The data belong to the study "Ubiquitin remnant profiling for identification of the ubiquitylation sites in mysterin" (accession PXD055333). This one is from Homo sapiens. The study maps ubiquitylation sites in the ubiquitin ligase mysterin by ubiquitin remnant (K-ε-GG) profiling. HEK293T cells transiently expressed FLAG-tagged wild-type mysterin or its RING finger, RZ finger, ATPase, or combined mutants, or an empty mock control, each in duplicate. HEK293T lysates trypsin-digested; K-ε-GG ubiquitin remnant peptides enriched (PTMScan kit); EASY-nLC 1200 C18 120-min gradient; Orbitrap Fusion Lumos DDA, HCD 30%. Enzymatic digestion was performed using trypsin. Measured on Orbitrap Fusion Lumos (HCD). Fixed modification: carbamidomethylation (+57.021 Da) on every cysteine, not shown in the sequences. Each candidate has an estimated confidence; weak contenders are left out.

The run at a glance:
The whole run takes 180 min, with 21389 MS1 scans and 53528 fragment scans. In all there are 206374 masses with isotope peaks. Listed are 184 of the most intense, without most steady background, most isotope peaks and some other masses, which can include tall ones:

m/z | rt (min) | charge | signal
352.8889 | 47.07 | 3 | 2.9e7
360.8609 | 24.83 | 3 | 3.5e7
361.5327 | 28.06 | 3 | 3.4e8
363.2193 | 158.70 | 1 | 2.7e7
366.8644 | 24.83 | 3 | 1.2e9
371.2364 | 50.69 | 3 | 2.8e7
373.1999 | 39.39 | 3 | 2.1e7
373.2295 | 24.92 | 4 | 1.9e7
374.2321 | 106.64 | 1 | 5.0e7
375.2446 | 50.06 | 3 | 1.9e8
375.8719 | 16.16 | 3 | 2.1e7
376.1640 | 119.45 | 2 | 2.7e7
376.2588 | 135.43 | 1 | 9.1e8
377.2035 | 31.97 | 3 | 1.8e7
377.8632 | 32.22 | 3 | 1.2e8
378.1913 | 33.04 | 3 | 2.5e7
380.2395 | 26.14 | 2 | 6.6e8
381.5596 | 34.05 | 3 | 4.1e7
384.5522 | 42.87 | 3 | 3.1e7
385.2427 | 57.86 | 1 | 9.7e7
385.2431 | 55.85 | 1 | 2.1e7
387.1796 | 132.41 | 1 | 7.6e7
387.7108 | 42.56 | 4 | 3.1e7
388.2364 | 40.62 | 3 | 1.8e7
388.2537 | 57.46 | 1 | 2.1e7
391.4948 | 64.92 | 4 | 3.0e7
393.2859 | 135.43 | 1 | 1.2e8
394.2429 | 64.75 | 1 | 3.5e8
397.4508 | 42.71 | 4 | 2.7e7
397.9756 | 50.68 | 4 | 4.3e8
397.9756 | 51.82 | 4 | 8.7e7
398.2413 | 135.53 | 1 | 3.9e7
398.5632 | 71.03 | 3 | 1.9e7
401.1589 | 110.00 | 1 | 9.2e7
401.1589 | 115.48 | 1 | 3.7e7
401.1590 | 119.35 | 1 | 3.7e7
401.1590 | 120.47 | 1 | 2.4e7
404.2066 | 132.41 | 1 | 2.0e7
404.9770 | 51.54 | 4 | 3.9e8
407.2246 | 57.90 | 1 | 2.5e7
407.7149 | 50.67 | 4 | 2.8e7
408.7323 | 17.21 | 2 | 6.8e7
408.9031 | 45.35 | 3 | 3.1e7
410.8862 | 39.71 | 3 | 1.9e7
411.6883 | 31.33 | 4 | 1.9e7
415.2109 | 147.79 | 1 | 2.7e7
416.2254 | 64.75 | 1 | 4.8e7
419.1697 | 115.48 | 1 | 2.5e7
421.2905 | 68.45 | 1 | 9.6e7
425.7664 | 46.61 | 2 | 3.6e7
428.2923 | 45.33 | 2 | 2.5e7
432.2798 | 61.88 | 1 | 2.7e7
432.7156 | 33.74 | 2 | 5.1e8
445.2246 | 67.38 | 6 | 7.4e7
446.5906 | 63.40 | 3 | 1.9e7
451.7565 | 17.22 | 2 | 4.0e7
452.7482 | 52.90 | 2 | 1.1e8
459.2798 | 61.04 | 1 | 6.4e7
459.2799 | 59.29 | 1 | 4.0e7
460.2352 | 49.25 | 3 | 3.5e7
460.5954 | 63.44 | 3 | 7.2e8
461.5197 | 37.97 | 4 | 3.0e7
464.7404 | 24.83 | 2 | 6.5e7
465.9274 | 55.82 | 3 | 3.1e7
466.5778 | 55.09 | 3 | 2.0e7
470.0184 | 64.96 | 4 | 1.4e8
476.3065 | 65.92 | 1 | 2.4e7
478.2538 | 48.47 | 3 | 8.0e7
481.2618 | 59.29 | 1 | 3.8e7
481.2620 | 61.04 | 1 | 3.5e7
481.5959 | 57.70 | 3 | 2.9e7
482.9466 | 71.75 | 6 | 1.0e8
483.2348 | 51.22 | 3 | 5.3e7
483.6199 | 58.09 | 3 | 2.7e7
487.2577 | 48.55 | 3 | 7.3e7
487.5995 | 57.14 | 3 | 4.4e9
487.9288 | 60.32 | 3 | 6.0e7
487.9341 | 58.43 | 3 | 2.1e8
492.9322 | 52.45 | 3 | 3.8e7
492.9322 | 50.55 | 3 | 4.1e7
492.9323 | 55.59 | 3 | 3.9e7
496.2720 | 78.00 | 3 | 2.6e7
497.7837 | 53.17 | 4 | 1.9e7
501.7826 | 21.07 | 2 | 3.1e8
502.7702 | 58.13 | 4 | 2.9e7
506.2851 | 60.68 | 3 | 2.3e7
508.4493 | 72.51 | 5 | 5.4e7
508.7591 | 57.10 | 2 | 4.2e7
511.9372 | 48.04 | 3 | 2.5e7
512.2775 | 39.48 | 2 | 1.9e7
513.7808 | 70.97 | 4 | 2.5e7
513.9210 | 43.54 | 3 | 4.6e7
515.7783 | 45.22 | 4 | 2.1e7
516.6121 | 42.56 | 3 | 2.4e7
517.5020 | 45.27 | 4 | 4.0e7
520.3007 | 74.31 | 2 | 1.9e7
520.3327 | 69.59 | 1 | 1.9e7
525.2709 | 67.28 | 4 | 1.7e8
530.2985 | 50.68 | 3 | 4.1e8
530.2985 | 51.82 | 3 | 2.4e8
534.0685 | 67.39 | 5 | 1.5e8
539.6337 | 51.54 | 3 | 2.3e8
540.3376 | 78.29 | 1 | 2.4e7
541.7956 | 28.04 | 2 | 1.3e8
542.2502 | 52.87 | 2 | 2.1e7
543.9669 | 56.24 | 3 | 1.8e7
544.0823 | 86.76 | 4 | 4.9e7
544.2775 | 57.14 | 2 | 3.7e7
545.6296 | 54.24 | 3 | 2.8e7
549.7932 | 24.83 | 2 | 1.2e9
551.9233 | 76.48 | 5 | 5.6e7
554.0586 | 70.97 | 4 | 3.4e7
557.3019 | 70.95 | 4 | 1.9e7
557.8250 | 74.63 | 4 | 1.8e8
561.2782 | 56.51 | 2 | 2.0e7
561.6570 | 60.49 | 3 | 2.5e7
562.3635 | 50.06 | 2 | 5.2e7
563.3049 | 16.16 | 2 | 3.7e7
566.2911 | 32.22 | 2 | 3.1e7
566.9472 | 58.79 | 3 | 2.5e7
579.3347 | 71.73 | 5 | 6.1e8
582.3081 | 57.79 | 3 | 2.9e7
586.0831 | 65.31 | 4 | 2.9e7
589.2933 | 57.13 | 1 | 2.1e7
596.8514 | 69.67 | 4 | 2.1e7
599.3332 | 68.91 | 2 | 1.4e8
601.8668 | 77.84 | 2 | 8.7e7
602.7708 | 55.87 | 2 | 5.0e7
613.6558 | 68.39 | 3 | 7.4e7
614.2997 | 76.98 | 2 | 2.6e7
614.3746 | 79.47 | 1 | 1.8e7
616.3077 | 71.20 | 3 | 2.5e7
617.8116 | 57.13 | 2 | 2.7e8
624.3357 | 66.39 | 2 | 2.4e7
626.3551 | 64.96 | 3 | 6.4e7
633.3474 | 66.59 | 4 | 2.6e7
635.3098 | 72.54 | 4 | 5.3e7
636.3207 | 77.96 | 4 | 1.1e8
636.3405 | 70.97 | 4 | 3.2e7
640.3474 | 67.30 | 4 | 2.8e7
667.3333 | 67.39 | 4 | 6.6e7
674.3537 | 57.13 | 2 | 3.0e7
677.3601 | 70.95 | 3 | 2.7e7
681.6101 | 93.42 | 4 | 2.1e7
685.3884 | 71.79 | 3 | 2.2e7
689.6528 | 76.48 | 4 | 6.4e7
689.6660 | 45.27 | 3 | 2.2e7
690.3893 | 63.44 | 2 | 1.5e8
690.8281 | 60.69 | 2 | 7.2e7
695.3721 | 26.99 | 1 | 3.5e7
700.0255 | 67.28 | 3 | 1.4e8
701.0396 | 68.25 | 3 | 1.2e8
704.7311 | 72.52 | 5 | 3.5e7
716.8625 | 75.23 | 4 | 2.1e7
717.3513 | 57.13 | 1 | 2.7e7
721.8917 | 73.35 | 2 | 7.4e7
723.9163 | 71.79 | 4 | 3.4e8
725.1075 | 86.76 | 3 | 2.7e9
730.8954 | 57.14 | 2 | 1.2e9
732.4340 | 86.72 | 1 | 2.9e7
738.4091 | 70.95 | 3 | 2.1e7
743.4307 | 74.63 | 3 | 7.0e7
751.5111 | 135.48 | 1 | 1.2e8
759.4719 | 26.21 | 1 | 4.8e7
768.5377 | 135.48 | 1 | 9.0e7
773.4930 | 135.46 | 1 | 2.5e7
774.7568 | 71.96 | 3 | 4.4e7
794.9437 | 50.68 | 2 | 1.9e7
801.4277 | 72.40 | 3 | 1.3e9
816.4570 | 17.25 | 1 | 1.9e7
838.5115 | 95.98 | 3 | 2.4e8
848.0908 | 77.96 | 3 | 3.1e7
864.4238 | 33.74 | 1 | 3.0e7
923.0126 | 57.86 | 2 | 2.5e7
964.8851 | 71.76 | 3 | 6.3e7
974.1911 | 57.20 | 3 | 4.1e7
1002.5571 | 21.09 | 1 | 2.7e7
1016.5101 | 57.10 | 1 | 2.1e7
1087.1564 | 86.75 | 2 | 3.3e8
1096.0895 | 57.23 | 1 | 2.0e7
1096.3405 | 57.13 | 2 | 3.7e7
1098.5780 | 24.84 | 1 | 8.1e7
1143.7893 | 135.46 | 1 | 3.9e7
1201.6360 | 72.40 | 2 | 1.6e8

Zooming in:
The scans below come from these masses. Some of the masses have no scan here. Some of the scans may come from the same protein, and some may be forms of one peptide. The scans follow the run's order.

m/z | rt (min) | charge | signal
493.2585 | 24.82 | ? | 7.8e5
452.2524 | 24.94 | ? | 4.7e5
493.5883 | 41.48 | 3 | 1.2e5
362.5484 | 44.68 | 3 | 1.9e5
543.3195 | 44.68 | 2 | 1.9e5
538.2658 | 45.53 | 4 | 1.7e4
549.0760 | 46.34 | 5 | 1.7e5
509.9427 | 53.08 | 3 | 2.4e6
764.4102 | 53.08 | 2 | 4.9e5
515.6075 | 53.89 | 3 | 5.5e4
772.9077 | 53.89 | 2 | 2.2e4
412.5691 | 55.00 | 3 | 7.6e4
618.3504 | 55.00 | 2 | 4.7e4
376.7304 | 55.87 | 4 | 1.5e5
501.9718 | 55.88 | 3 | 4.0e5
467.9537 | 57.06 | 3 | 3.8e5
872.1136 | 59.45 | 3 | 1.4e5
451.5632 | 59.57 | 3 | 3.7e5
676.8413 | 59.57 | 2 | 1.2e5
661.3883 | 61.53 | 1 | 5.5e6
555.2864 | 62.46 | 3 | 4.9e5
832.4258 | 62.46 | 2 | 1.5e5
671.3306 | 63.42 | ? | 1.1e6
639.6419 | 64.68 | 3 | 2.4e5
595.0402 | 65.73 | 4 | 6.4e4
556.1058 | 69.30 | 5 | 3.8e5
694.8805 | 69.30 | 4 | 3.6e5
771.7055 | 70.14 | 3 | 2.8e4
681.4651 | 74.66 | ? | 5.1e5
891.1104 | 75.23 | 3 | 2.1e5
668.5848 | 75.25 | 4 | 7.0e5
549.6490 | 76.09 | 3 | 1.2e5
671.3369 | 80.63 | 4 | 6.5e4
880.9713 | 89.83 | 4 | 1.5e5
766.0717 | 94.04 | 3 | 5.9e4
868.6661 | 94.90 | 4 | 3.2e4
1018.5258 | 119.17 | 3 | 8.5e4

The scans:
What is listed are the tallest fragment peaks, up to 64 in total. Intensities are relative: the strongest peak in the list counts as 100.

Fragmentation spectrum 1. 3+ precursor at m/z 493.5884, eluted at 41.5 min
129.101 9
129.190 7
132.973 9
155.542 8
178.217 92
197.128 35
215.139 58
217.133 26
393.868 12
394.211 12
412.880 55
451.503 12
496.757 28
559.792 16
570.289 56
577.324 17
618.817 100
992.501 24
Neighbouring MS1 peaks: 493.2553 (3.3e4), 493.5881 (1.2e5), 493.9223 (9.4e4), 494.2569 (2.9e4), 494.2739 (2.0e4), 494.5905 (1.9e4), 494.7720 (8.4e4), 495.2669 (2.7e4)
Rank 1: ELPFGDKDTK(+114.04)SK, 70%; alternatively ELPFGDKDTKSK(+114.04), 15%; alternatively ELPFGDK(+114.04)DTKSK, 10%
Peak identities (best match): 618.817 y10++, 215.139 a2, 570.289 y9++, 412.880 y10+++, 496.757 y8++, 992.501 y8, 577.324 y4, 129.101 y1-H2O

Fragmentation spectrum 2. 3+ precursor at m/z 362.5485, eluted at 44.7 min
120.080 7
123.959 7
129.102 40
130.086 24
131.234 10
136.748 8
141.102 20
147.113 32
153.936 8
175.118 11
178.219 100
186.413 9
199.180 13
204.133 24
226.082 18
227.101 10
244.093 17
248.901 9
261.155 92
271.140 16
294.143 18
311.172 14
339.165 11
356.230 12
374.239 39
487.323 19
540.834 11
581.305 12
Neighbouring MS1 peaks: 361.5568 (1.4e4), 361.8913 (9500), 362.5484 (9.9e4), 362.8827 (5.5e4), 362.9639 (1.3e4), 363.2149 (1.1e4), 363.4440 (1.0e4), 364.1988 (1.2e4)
Rank 1: ENIK(+114.04)LIGGK, 99%
Peak identities: 261.155 y3, 129.102 y1-H2O, 374.239 y4, 147.113 y1, 130.086 y1-NH3, 204.133 y2, 487.323 y5, 226.082 b2-H2O, 244.093 b2, 581.305 b4-H2O, 356.230 y4-H2O, 339.165 b3-H2O

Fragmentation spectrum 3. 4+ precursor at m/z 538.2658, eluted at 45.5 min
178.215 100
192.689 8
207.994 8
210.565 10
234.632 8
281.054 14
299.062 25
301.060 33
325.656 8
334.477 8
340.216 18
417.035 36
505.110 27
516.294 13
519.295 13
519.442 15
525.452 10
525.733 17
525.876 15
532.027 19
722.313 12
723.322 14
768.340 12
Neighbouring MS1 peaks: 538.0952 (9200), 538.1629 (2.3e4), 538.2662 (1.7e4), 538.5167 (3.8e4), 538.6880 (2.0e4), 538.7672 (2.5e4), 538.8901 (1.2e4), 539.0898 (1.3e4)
Rank 1: HIK(+114.04)TLSEAHEDCVNNIR, 60%
Peak identities: 516.294 y4, 768.340 b12++, 722.313 y12++

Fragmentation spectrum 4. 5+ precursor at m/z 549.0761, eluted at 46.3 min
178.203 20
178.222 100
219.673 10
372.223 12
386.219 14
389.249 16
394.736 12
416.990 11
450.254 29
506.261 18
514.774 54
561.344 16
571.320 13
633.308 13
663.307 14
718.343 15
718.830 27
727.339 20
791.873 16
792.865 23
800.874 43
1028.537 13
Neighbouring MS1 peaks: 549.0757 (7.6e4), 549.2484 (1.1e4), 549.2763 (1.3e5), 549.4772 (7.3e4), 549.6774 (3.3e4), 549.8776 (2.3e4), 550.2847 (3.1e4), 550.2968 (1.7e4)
Rank 1: KKDQVTAQEIFQDNHEDGPTAK(+114.04)K, 65%; alternatively KKDQVTAQEIFQDNHEDGPTAKK(+114.04), 20%
Peak identities (best match): 514.774 b9++, 800.874 y13++, 450.254 b8++, 718.830 y12-NH3++, 727.339 y12++, 506.261 b9-NH3++, 791.873 y13-H2O++, 389.249 y2, 561.344 y4, 718.343 y12-H2O++, 663.307 y11++, 386.219 b7++, 571.320 b10++, 1028.537 b9, 372.223 b3

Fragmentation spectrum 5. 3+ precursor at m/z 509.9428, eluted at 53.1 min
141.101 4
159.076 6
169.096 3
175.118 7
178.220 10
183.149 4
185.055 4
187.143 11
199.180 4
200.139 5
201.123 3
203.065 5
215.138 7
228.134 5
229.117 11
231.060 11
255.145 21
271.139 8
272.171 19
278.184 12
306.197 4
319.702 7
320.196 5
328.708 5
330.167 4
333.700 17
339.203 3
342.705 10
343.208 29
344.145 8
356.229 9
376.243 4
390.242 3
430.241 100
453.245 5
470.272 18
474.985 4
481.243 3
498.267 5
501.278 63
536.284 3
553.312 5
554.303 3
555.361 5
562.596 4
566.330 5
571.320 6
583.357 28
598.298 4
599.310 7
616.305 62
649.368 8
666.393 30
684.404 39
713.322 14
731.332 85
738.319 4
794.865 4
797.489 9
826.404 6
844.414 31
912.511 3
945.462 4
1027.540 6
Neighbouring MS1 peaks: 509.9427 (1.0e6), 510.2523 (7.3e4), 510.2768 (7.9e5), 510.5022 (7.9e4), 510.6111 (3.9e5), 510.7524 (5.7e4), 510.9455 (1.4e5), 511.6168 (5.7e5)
Rank 1: LK(+114.04)NITLDDASAPR, 99%
Peak identities: 430.241 y4, 731.332 y7, 501.278 y5, 616.305 y6, 684.404 b5, 844.414 y8, 666.393 b5-H2O, 343.208 y3, 583.357 b4, 255.145 y2-NH3, 272.171 y2, 470.272 b3, 333.700 b5-H2O++, 713.322 y7-H2O, 229.117 internal-LD, 231.060 internal-DD, 187.143 internal-IT-CO, 342.705 b5++, 356.229 b2, 797.489 b6, 344.145 internal-LDD, 215.138 internal-IT, 175.118 y1, 571.320 internal-K(+114.04)NIT, 826.404 y8-H2O, 1027.540 b8, 159.076 internal-AS, 566.330 b4-NH3, 203.065 internal-DD-CO, 200.139 internal-NI-CO, 555.361 a4, 453.245 b3-NH3, 228.134 internal-NI, 945.462 y9, 330.167 internal-TLD, 141.101 internal-AP-CO, 598.298 y6-H2O, 201.123 internal-LD-CO, 339.203 b2-NH3, 912.511 b7, 169.096 internal-AP, 390.242 b6-H2O++

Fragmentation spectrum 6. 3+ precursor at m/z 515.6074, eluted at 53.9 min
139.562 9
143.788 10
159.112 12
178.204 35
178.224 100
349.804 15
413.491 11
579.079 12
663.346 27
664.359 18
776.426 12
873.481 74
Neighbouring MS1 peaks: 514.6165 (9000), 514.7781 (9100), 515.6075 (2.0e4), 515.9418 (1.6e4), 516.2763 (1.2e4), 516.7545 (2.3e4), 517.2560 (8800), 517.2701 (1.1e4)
Rank 1: VSDQK(+114.04)PLGSWSVK, 90%
Peak identities: 873.481 y8, 663.346 y6, 776.426 y7, 159.112 a2

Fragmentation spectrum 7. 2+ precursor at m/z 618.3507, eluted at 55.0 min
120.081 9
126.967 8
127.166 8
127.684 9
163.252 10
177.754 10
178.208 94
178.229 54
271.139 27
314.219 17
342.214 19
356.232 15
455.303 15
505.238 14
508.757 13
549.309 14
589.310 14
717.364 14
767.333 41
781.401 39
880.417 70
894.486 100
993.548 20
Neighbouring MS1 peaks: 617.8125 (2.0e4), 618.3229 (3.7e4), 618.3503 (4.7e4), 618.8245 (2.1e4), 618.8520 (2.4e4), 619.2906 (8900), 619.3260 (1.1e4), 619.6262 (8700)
Rank 1: K(+114.04)VITMFVQR, 99%
Peak identities: 894.486 y7, 781.401 y6, 993.548 y8, 342.214 b2, 314.219 a2, 455.303 b3, 549.309 y4, 120.081 immonium F

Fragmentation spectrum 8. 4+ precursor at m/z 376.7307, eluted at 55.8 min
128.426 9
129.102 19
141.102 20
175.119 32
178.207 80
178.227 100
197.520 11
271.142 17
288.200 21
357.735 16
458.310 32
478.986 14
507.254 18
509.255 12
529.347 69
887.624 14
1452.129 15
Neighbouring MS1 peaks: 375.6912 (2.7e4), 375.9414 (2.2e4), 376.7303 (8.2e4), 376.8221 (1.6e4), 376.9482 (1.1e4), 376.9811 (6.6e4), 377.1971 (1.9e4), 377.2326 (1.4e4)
Rank 1: KYASGLLK(+114.04)AGLIR, 90%
Peak identities: 529.347 y5, 175.119 y1, 458.310 y4, 288.200 y2, 507.254 b5

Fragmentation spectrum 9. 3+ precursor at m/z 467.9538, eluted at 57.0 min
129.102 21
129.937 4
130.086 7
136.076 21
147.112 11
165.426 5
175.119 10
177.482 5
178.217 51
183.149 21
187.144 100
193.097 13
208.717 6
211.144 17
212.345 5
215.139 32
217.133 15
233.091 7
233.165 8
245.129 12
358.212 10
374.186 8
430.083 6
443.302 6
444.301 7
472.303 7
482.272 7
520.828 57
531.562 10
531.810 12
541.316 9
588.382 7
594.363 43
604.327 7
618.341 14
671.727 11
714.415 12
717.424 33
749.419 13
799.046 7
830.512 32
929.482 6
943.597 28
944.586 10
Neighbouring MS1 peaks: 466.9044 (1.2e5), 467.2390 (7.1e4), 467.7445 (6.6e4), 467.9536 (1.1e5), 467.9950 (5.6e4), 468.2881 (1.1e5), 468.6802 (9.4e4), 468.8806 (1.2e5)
Rank 1: TLFPLIEAK(+114.04)KK, 70%; alternatively TLFPLIEAKK(+114.04)K, 30%
Peak identities (best match): 187.144 a2, 520.828 y8++, 594.363 y9++, 717.424 y5, 830.512 y6, 215.139 b2, 943.597 y7, 183.149 internal-PL-CO, 129.102 y1-H2O, 211.144 internal-PL, 217.133 internal-FP-CO, 245.129 internal-FP, 147.112 y1, 358.212 internal-LFP, 130.086 y1-NH3, 588.382 y4, 472.303 y7++

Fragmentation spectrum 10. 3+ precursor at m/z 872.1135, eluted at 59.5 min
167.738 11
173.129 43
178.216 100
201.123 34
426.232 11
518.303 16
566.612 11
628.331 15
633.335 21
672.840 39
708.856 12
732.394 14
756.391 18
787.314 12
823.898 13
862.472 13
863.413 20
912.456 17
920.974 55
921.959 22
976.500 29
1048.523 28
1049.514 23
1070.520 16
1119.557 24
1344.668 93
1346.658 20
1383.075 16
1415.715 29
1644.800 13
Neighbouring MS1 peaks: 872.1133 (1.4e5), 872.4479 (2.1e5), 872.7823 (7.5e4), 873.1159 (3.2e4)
Rank 1: TVTSGSIQPVTQAPQAGQMVDTK(+114.04)R, 90%
Peak identities: 1344.668 y11, 920.974 y16++, 173.129 a2, 672.840 y11++, 201.123 b2, 1415.715 y12, 976.500 y17-NH3++, 1048.523 y8, 1119.557 y9, 633.335 y4, 756.391 b8-H2O, 912.456 y16-NH3++, 518.303 y3, 628.331 b7-H2O, 732.394 y5, 1644.800 y14, 426.232 internal-SIQP

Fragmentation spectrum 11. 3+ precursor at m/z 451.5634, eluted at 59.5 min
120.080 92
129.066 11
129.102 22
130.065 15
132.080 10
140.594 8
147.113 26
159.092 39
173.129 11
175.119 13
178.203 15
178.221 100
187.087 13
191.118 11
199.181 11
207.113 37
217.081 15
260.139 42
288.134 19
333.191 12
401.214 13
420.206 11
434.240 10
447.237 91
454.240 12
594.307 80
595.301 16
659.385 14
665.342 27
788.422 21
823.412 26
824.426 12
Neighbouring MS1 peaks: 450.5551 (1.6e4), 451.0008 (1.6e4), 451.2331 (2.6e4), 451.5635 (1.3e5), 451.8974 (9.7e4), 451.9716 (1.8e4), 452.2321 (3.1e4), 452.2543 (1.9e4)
Rank 1: TWK(+114.04)GTAFGGWK, 99%
Peak identities: 120.080 immonium F, 447.237 y4, 594.307 y5, 260.139 a2, 159.092 immonium W, 665.342 y6, 823.412 y8, 147.113 y1, 129.102 y1-H2O, 288.134 b2, 401.214 internal-K(+114.04)GT, 333.191 y2

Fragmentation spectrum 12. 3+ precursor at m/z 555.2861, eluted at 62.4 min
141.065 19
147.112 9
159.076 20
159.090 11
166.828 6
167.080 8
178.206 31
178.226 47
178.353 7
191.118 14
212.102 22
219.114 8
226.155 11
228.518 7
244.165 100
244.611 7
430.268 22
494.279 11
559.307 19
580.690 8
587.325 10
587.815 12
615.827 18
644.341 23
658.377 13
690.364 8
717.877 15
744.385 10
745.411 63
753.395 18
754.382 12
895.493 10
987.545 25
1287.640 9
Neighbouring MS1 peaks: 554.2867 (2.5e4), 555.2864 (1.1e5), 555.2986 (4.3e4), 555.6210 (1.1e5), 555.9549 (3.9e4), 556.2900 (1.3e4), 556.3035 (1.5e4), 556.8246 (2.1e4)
Rank 1: GTAFGGWK(+114.04)SVESVPK, 99%
Peak identities: 244.165 y2, 745.411 y7, 987.545 y8, 644.341 y11++, 430.268 y4, 212.102 b3-H2O, 159.076 b2, 141.065 b2-H2O, 559.307 y5, 615.827 y10++, 753.395 y13++, 717.877 y12++, 191.118 internal-AF-CO, 658.377 y6, 226.155 y2-H2O, 494.279 y8++, 159.090 immonium W, 587.325 y9++, 744.385 y13-H2O++, 147.112 y1, 219.114 internal-AF

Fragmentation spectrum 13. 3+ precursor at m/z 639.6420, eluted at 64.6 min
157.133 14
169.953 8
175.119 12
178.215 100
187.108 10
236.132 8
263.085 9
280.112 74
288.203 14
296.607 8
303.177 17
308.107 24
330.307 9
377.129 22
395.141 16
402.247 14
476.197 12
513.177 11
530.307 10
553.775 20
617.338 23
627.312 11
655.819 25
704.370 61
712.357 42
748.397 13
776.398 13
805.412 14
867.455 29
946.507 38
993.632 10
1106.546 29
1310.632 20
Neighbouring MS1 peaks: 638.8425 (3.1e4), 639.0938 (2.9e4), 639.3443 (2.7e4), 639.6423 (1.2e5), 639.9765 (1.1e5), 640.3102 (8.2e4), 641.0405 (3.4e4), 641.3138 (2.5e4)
Rank 1: CFSVLGFCK(+114.04)SSQVQR, 99%
Peak identities: 280.112 a2, 704.370 y6, 712.357 y11++, 946.507 y7, 1106.546 y8, 655.819 y10++, 308.107 b2, 617.338 y5, 377.129 b3-H2O, 553.775 y8++, 1310.632 y10, 303.177 y2, 395.141 b3, 805.412 y13++, 402.247 y3, 175.119 y1, 476.197 b4-H2O, 627.312 y9++, 530.307 y4, 187.108 internal-SV

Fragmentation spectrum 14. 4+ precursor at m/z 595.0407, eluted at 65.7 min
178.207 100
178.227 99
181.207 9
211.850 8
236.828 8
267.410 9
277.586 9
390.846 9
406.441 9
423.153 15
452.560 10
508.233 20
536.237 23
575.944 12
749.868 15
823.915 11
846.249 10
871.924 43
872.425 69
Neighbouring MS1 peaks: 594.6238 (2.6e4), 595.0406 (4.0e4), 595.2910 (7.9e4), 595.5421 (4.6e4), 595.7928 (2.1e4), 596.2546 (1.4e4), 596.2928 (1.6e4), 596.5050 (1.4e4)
Rank 1: YGSDIVPFSKVDEEQMK(+114.04)YK, 30%; alternatively YGSDIVPFSK(+114.04)VDEEQMKYK, 25%
Peak identities (best match): 872.425 y13++ 13C, 871.924 y13++, 536.237 b5, 423.153 b4, 749.868 y11++

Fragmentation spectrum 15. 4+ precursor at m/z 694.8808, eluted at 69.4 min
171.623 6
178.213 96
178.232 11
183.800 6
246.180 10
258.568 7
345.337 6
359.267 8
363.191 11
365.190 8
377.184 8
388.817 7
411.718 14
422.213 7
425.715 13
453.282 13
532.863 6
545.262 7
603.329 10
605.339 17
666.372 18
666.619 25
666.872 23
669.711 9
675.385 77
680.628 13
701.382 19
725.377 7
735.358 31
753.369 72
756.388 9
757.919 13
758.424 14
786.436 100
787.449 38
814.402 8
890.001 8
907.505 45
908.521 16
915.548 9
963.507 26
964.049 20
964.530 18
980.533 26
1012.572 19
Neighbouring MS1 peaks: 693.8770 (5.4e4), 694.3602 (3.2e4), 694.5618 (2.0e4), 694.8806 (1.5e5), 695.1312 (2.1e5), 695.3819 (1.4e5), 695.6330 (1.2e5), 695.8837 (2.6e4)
Rank 1: LGGHGPSFPLK(+114.04)GITEQQKEGLEIVK, 99%
Peak identities: 786.436 y14++, 675.385 y17+++, 753.369 b8, 907.505 y15++, 787.449 y7, 735.358 b8-H2O, 963.507 b10, 964.049 y16++, 701.382 y12++, 1012.572 y17++, 605.339 y15+++, 758.424 y13++ 13C, 453.282 internal-PLK(+114.04), 425.715 b9++, 757.919 y13++, 603.329 b11++, 246.180 y2, 915.548 y8, 377.184 b8++, 359.267 y3, 365.190 b4, 422.213 b5, 725.377 a8, 171.623 y3-NH3++

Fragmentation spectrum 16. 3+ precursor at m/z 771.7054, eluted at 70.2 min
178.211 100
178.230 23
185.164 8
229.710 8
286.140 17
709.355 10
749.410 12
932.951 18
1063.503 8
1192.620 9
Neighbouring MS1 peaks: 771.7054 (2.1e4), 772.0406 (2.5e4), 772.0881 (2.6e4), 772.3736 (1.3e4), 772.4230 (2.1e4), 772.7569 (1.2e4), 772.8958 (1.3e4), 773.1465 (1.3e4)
Rank 1: GEVYPFGIVGM(+15.99)ANK(+114.04)GDCLQK, 45%; alternatively GEVYPFGIVGM(+15.99)ANKGDCLQK(+114.04), 15%
Peak identities (best match): 932.951 y16++, 286.140 b3

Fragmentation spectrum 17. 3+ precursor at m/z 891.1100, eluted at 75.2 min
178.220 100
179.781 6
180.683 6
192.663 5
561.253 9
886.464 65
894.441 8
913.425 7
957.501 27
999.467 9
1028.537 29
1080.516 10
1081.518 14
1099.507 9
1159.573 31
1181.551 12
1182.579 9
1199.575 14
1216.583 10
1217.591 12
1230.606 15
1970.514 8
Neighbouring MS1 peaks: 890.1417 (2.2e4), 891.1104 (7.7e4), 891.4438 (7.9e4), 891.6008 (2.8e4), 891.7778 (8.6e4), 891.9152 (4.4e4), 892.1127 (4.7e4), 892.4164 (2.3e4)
Rank 1: GLSVHTDMASVTK(+114.04)AMAAPESGLEVR, 90%
Peak identities: 886.464 y8, 1159.573 y11, 1028.537 y10, 957.501 y9, 1230.606 y12, 1199.575 b12, 1080.516 b11-H2O

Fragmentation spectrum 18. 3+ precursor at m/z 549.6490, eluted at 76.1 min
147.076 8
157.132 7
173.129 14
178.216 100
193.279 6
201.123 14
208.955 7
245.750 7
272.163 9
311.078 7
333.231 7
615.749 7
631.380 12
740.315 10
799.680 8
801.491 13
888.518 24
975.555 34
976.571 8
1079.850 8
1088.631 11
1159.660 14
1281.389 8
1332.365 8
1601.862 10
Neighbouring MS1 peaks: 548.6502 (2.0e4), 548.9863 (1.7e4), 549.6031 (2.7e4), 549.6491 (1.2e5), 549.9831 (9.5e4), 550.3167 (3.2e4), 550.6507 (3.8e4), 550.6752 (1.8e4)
Rank 1: SSLSIALSSGLEK(+114.04)LK, 80%; alternatively SSLSIALSSGLEKLK(+114.04), 10%
Peak identities (best match): 975.555 y8, 888.518 y7, 1159.660 y10, 801.491 y6, 631.380 y4, 1088.631 y9, 272.163 internal-SIA, 147.076 a2

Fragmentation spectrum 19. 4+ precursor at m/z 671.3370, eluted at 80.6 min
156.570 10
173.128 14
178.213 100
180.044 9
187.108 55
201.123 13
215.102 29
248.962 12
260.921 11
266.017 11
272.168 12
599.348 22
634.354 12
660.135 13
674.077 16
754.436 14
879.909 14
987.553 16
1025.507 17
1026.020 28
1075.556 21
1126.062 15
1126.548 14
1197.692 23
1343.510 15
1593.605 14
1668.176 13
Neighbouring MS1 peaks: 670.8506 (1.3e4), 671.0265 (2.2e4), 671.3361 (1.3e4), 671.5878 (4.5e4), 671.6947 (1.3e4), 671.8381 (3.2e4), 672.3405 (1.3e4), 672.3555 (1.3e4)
Rank 1: DVAFTVGEGEDHDIPIGIDK(+114.04)ALEK, 55%; alternatively DVAFTVGEGEDHDIPIGIDKALEK(+114.04), 5%
Peak identities (best match): 187.108 a2, 215.102 b2, 1197.692 y10, 599.348 y10++, 1025.507 y18++, 987.553 y8

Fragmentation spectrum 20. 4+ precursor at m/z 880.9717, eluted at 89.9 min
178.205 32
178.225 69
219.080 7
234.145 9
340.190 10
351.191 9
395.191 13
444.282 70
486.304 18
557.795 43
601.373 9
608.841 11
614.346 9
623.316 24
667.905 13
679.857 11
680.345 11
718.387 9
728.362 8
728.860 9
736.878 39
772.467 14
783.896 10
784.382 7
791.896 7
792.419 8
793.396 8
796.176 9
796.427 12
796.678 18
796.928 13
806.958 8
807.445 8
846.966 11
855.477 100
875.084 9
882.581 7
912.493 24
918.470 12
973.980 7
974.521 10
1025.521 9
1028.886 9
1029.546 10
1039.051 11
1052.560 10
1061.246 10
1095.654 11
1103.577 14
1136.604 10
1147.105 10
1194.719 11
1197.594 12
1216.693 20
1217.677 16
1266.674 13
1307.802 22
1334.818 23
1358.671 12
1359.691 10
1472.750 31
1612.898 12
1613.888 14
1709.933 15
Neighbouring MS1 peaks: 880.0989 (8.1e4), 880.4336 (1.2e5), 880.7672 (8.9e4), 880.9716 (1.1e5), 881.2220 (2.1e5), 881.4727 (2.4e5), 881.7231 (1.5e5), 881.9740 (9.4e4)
Rank 1: EPLPPIQQHIWNMLNPPAEVTTK(+114.04)SQIPLSK, 90%
Peak identities: 855.477 y15++, 444.282 y4, 912.493 y16++, 1216.693 y10, 796.678 y27++++ 13C2, 1709.933 y15, 1103.577 b19++, 772.467 y7, 796.928 y27++++ 13C3, 395.191 internal-PPAE, 1612.898 y14, 796.427 y27++++ 13C, 846.966 y15-NH3++, 608.841 y10++, 1039.051 b18++, 783.896 b13-H2O++, 1136.604 b10-NH3, 340.190 b3, 1061.246 y27+++, 718.387 b12-H2O++, 1028.886 y26+++, 796.176 y27++++, 234.145 y2, 806.958 y14++, 784.382 b13-NH3++

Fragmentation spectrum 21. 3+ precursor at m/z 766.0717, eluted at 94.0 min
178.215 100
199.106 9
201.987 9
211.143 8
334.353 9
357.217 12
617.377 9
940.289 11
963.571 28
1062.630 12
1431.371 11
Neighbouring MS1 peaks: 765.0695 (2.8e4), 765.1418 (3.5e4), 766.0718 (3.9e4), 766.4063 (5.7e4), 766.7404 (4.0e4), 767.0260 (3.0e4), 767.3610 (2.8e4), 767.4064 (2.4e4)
Rank 1: AALTFLQDENMVSFIK(+114.04)GGIK, 55%; alternatively AALTFLQDENMVSFIKGGIK(+114.04), 5%
Peak identities (best match): 963.571 y8, 1062.630 y9, 357.217 b4, 617.377 b6

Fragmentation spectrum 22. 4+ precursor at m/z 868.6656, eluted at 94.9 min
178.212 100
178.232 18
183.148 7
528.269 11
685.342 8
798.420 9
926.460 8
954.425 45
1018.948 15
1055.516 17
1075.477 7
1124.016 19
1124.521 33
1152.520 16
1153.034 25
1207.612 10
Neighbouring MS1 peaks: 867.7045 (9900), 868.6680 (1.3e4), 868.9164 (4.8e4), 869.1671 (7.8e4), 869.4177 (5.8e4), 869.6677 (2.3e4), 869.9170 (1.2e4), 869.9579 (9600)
Rank 1: VPLNTCLQELGPLEPEEMIEHCLK(+114.04)CYGK, 80%; alternatively VPLNTCLQELGPLEPEEMIEHCLKCYGK(+114.04), 5%
Peak identities (best match): 954.425 y14++, 1124.521 y17++ 13C, 1124.016 y17++, 1055.516 b9, 1152.520 y18++, 1018.948 y15++, 1207.612 b11-H2O, 798.420 b7, 926.460 b8, 685.342 b6, 1075.477 y16++

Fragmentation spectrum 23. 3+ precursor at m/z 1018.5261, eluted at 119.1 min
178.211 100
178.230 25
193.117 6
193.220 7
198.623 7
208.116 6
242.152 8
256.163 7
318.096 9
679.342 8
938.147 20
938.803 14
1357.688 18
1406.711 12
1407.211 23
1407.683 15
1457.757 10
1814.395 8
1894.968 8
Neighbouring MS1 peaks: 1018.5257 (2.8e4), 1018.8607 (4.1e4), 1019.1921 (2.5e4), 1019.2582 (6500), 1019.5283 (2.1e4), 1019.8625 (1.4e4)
Rank 1: IQPGSQQADFLDALIVSMDVIQHETIGK, 60%
Peak identities: 1407.211 y26++ 13C, 938.147 y26+++, 1357.688 y12, 1406.711 y26++, 242.152 b2, 679.342 y12++

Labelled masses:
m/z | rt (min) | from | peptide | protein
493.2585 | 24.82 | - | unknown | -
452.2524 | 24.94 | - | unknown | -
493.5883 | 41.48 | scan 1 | ELPFGDKDTK(+114.04)SK (site uncertain) | CSDE1
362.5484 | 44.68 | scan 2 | ENIK(+114.04)LIGGK | USP34
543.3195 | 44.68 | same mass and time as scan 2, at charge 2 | ENIK(+114.04)LIGGK | USP34
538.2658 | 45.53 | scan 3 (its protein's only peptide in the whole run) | HIK(+114.04)TLSEAHEDCVNNIR (uncertain) | DCAF10, if the peptide is right (rests on one peptide)
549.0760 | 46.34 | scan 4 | KKDQVTAQEIFQDNHEDGPTAK(+114.04)K (site uncertain) | XRCC5
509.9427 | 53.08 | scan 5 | LK(+114.04)NITLDDASAPR | CSDE1
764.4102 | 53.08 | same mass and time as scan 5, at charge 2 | LK(+114.04)NITLDDASAPR | CSDE1
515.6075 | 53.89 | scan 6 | VSDQK(+114.04)PLGSWSVK | NOL11
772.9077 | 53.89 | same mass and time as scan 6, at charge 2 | VSDQK(+114.04)PLGSWSVK | NOL11
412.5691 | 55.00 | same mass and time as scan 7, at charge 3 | K(+114.04)VITMFVQR | XRCC5
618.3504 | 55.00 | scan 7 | K(+114.04)VITMFVQR | XRCC5
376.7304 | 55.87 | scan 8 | KYASGLLK(+114.04)AGLIR | DVL2
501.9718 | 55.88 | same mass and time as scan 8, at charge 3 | KYASGLLK(+114.04)AGLIR | DVL2
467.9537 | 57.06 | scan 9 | TLFPLIEAK(+114.04)KK (site uncertain) | XRCC5
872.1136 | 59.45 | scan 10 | TVTSGSIQPVTQAPQAGQMVDTK(+114.04)R | RAB11FIP5
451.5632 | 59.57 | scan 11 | TWK(+114.04)GTAFGGWK | ADH5
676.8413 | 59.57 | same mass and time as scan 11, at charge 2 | TWK(+114.04)GTAFGGWK | ADH5
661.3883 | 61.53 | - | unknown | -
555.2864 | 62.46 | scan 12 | GTAFGGWK(+114.04)SVESVPK | ADH5
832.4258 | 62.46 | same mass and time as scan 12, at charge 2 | GTAFGGWK(+114.04)SVESVPK | ADH5
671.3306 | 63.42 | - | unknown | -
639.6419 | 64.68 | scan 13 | CFSVLGFCK(+114.04)SSQVQR | XRCC5
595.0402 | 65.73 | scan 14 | YGSDIVPFSKVDEEQMK(+114.04)YK (only a guess) | XRCC5, if the peptide is right
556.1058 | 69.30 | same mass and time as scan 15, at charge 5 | LGGHGPSFPLK(+114.04)GITEQQKEGLEIVK | XRCC5
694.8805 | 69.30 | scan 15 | LGGHGPSFPLK(+114.04)GITEQQKEGLEIVK | XRCC5
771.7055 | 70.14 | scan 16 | GEVYPFGIVGM(+15.99)ANK(+114.04)GDCLQK (only a guess) | CSDE1, if the peptide is right
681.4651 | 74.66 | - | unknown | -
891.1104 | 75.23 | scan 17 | GLSVHTDMASVTK(+114.04)AMAAPESGLEVR | DVL2
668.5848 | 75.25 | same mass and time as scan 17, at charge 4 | GLSVHTDMASVTK(+114.04)AMAAPESGLEVR | DVL2
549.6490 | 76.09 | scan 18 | SSLSIALSSGLEK(+114.04)LK (site uncertain) | RAB11FIP5
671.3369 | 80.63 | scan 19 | DVAFTVGEGEDHDIPIGIDK(+114.04)ALEK (uncertain) | FKBP5, if the peptide is right
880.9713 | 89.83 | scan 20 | EPLPPIQQHIWNMLNPPAEVTTK(+114.04)SQIPLSK | XRCC5
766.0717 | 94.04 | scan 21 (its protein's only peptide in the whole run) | AALTFLQDENMVSFIK(+114.04)GGIK (uncertain) | TTC39A (or a close relative), if the peptide is right (rests on one peptide)
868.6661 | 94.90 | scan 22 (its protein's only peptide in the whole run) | VPLNTCLQELGPLEPEEMIEHCLK(+114.04)CYGK (site uncertain) | DSCC1 (rests on one peptide)
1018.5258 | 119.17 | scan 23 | IQPGSQQADFLDALIVSMDVIQHETIGK (uncertain) | XRCC5, if the peptide is right

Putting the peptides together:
- Scans 1 and 5: 2 peptides of Cold shock domain-containing protein E1 (CSDE1, O75534). These scans cover residues 296-307 and 757-769 of its 798 residues. Scan 16 may belong here too.
- Scans 4, 7, 9, 13, 15 and 20: 6 peptides of X-ray repair cross-complementing protein 5 (XRCC5, P13010). These scans cover residues 36-44, 185-209, 339-353, 503-532 and 535-566 of its 732 residues. Scans 14 and 23 may belong here too.
- Scans 8 and 17: 2 peptides of Segment polarity protein dishevelled homolog DVL-2 (DVL2, O14641). These scans cover residues 416-440 and 477-489 of its 736 residues.
- Scans 10 and 18: 2 peptides of Rab11 family-interacting protein 5 (RAB11FIP5, Q9BXF6). These scans cover residues 546-584 of its 653 residues.
- Scans 11 and 12: 2 peptides of Alcohol dehydrogenase class-3 (ADH5, P11766). These scans cover residues 313-330 of its 374 residues.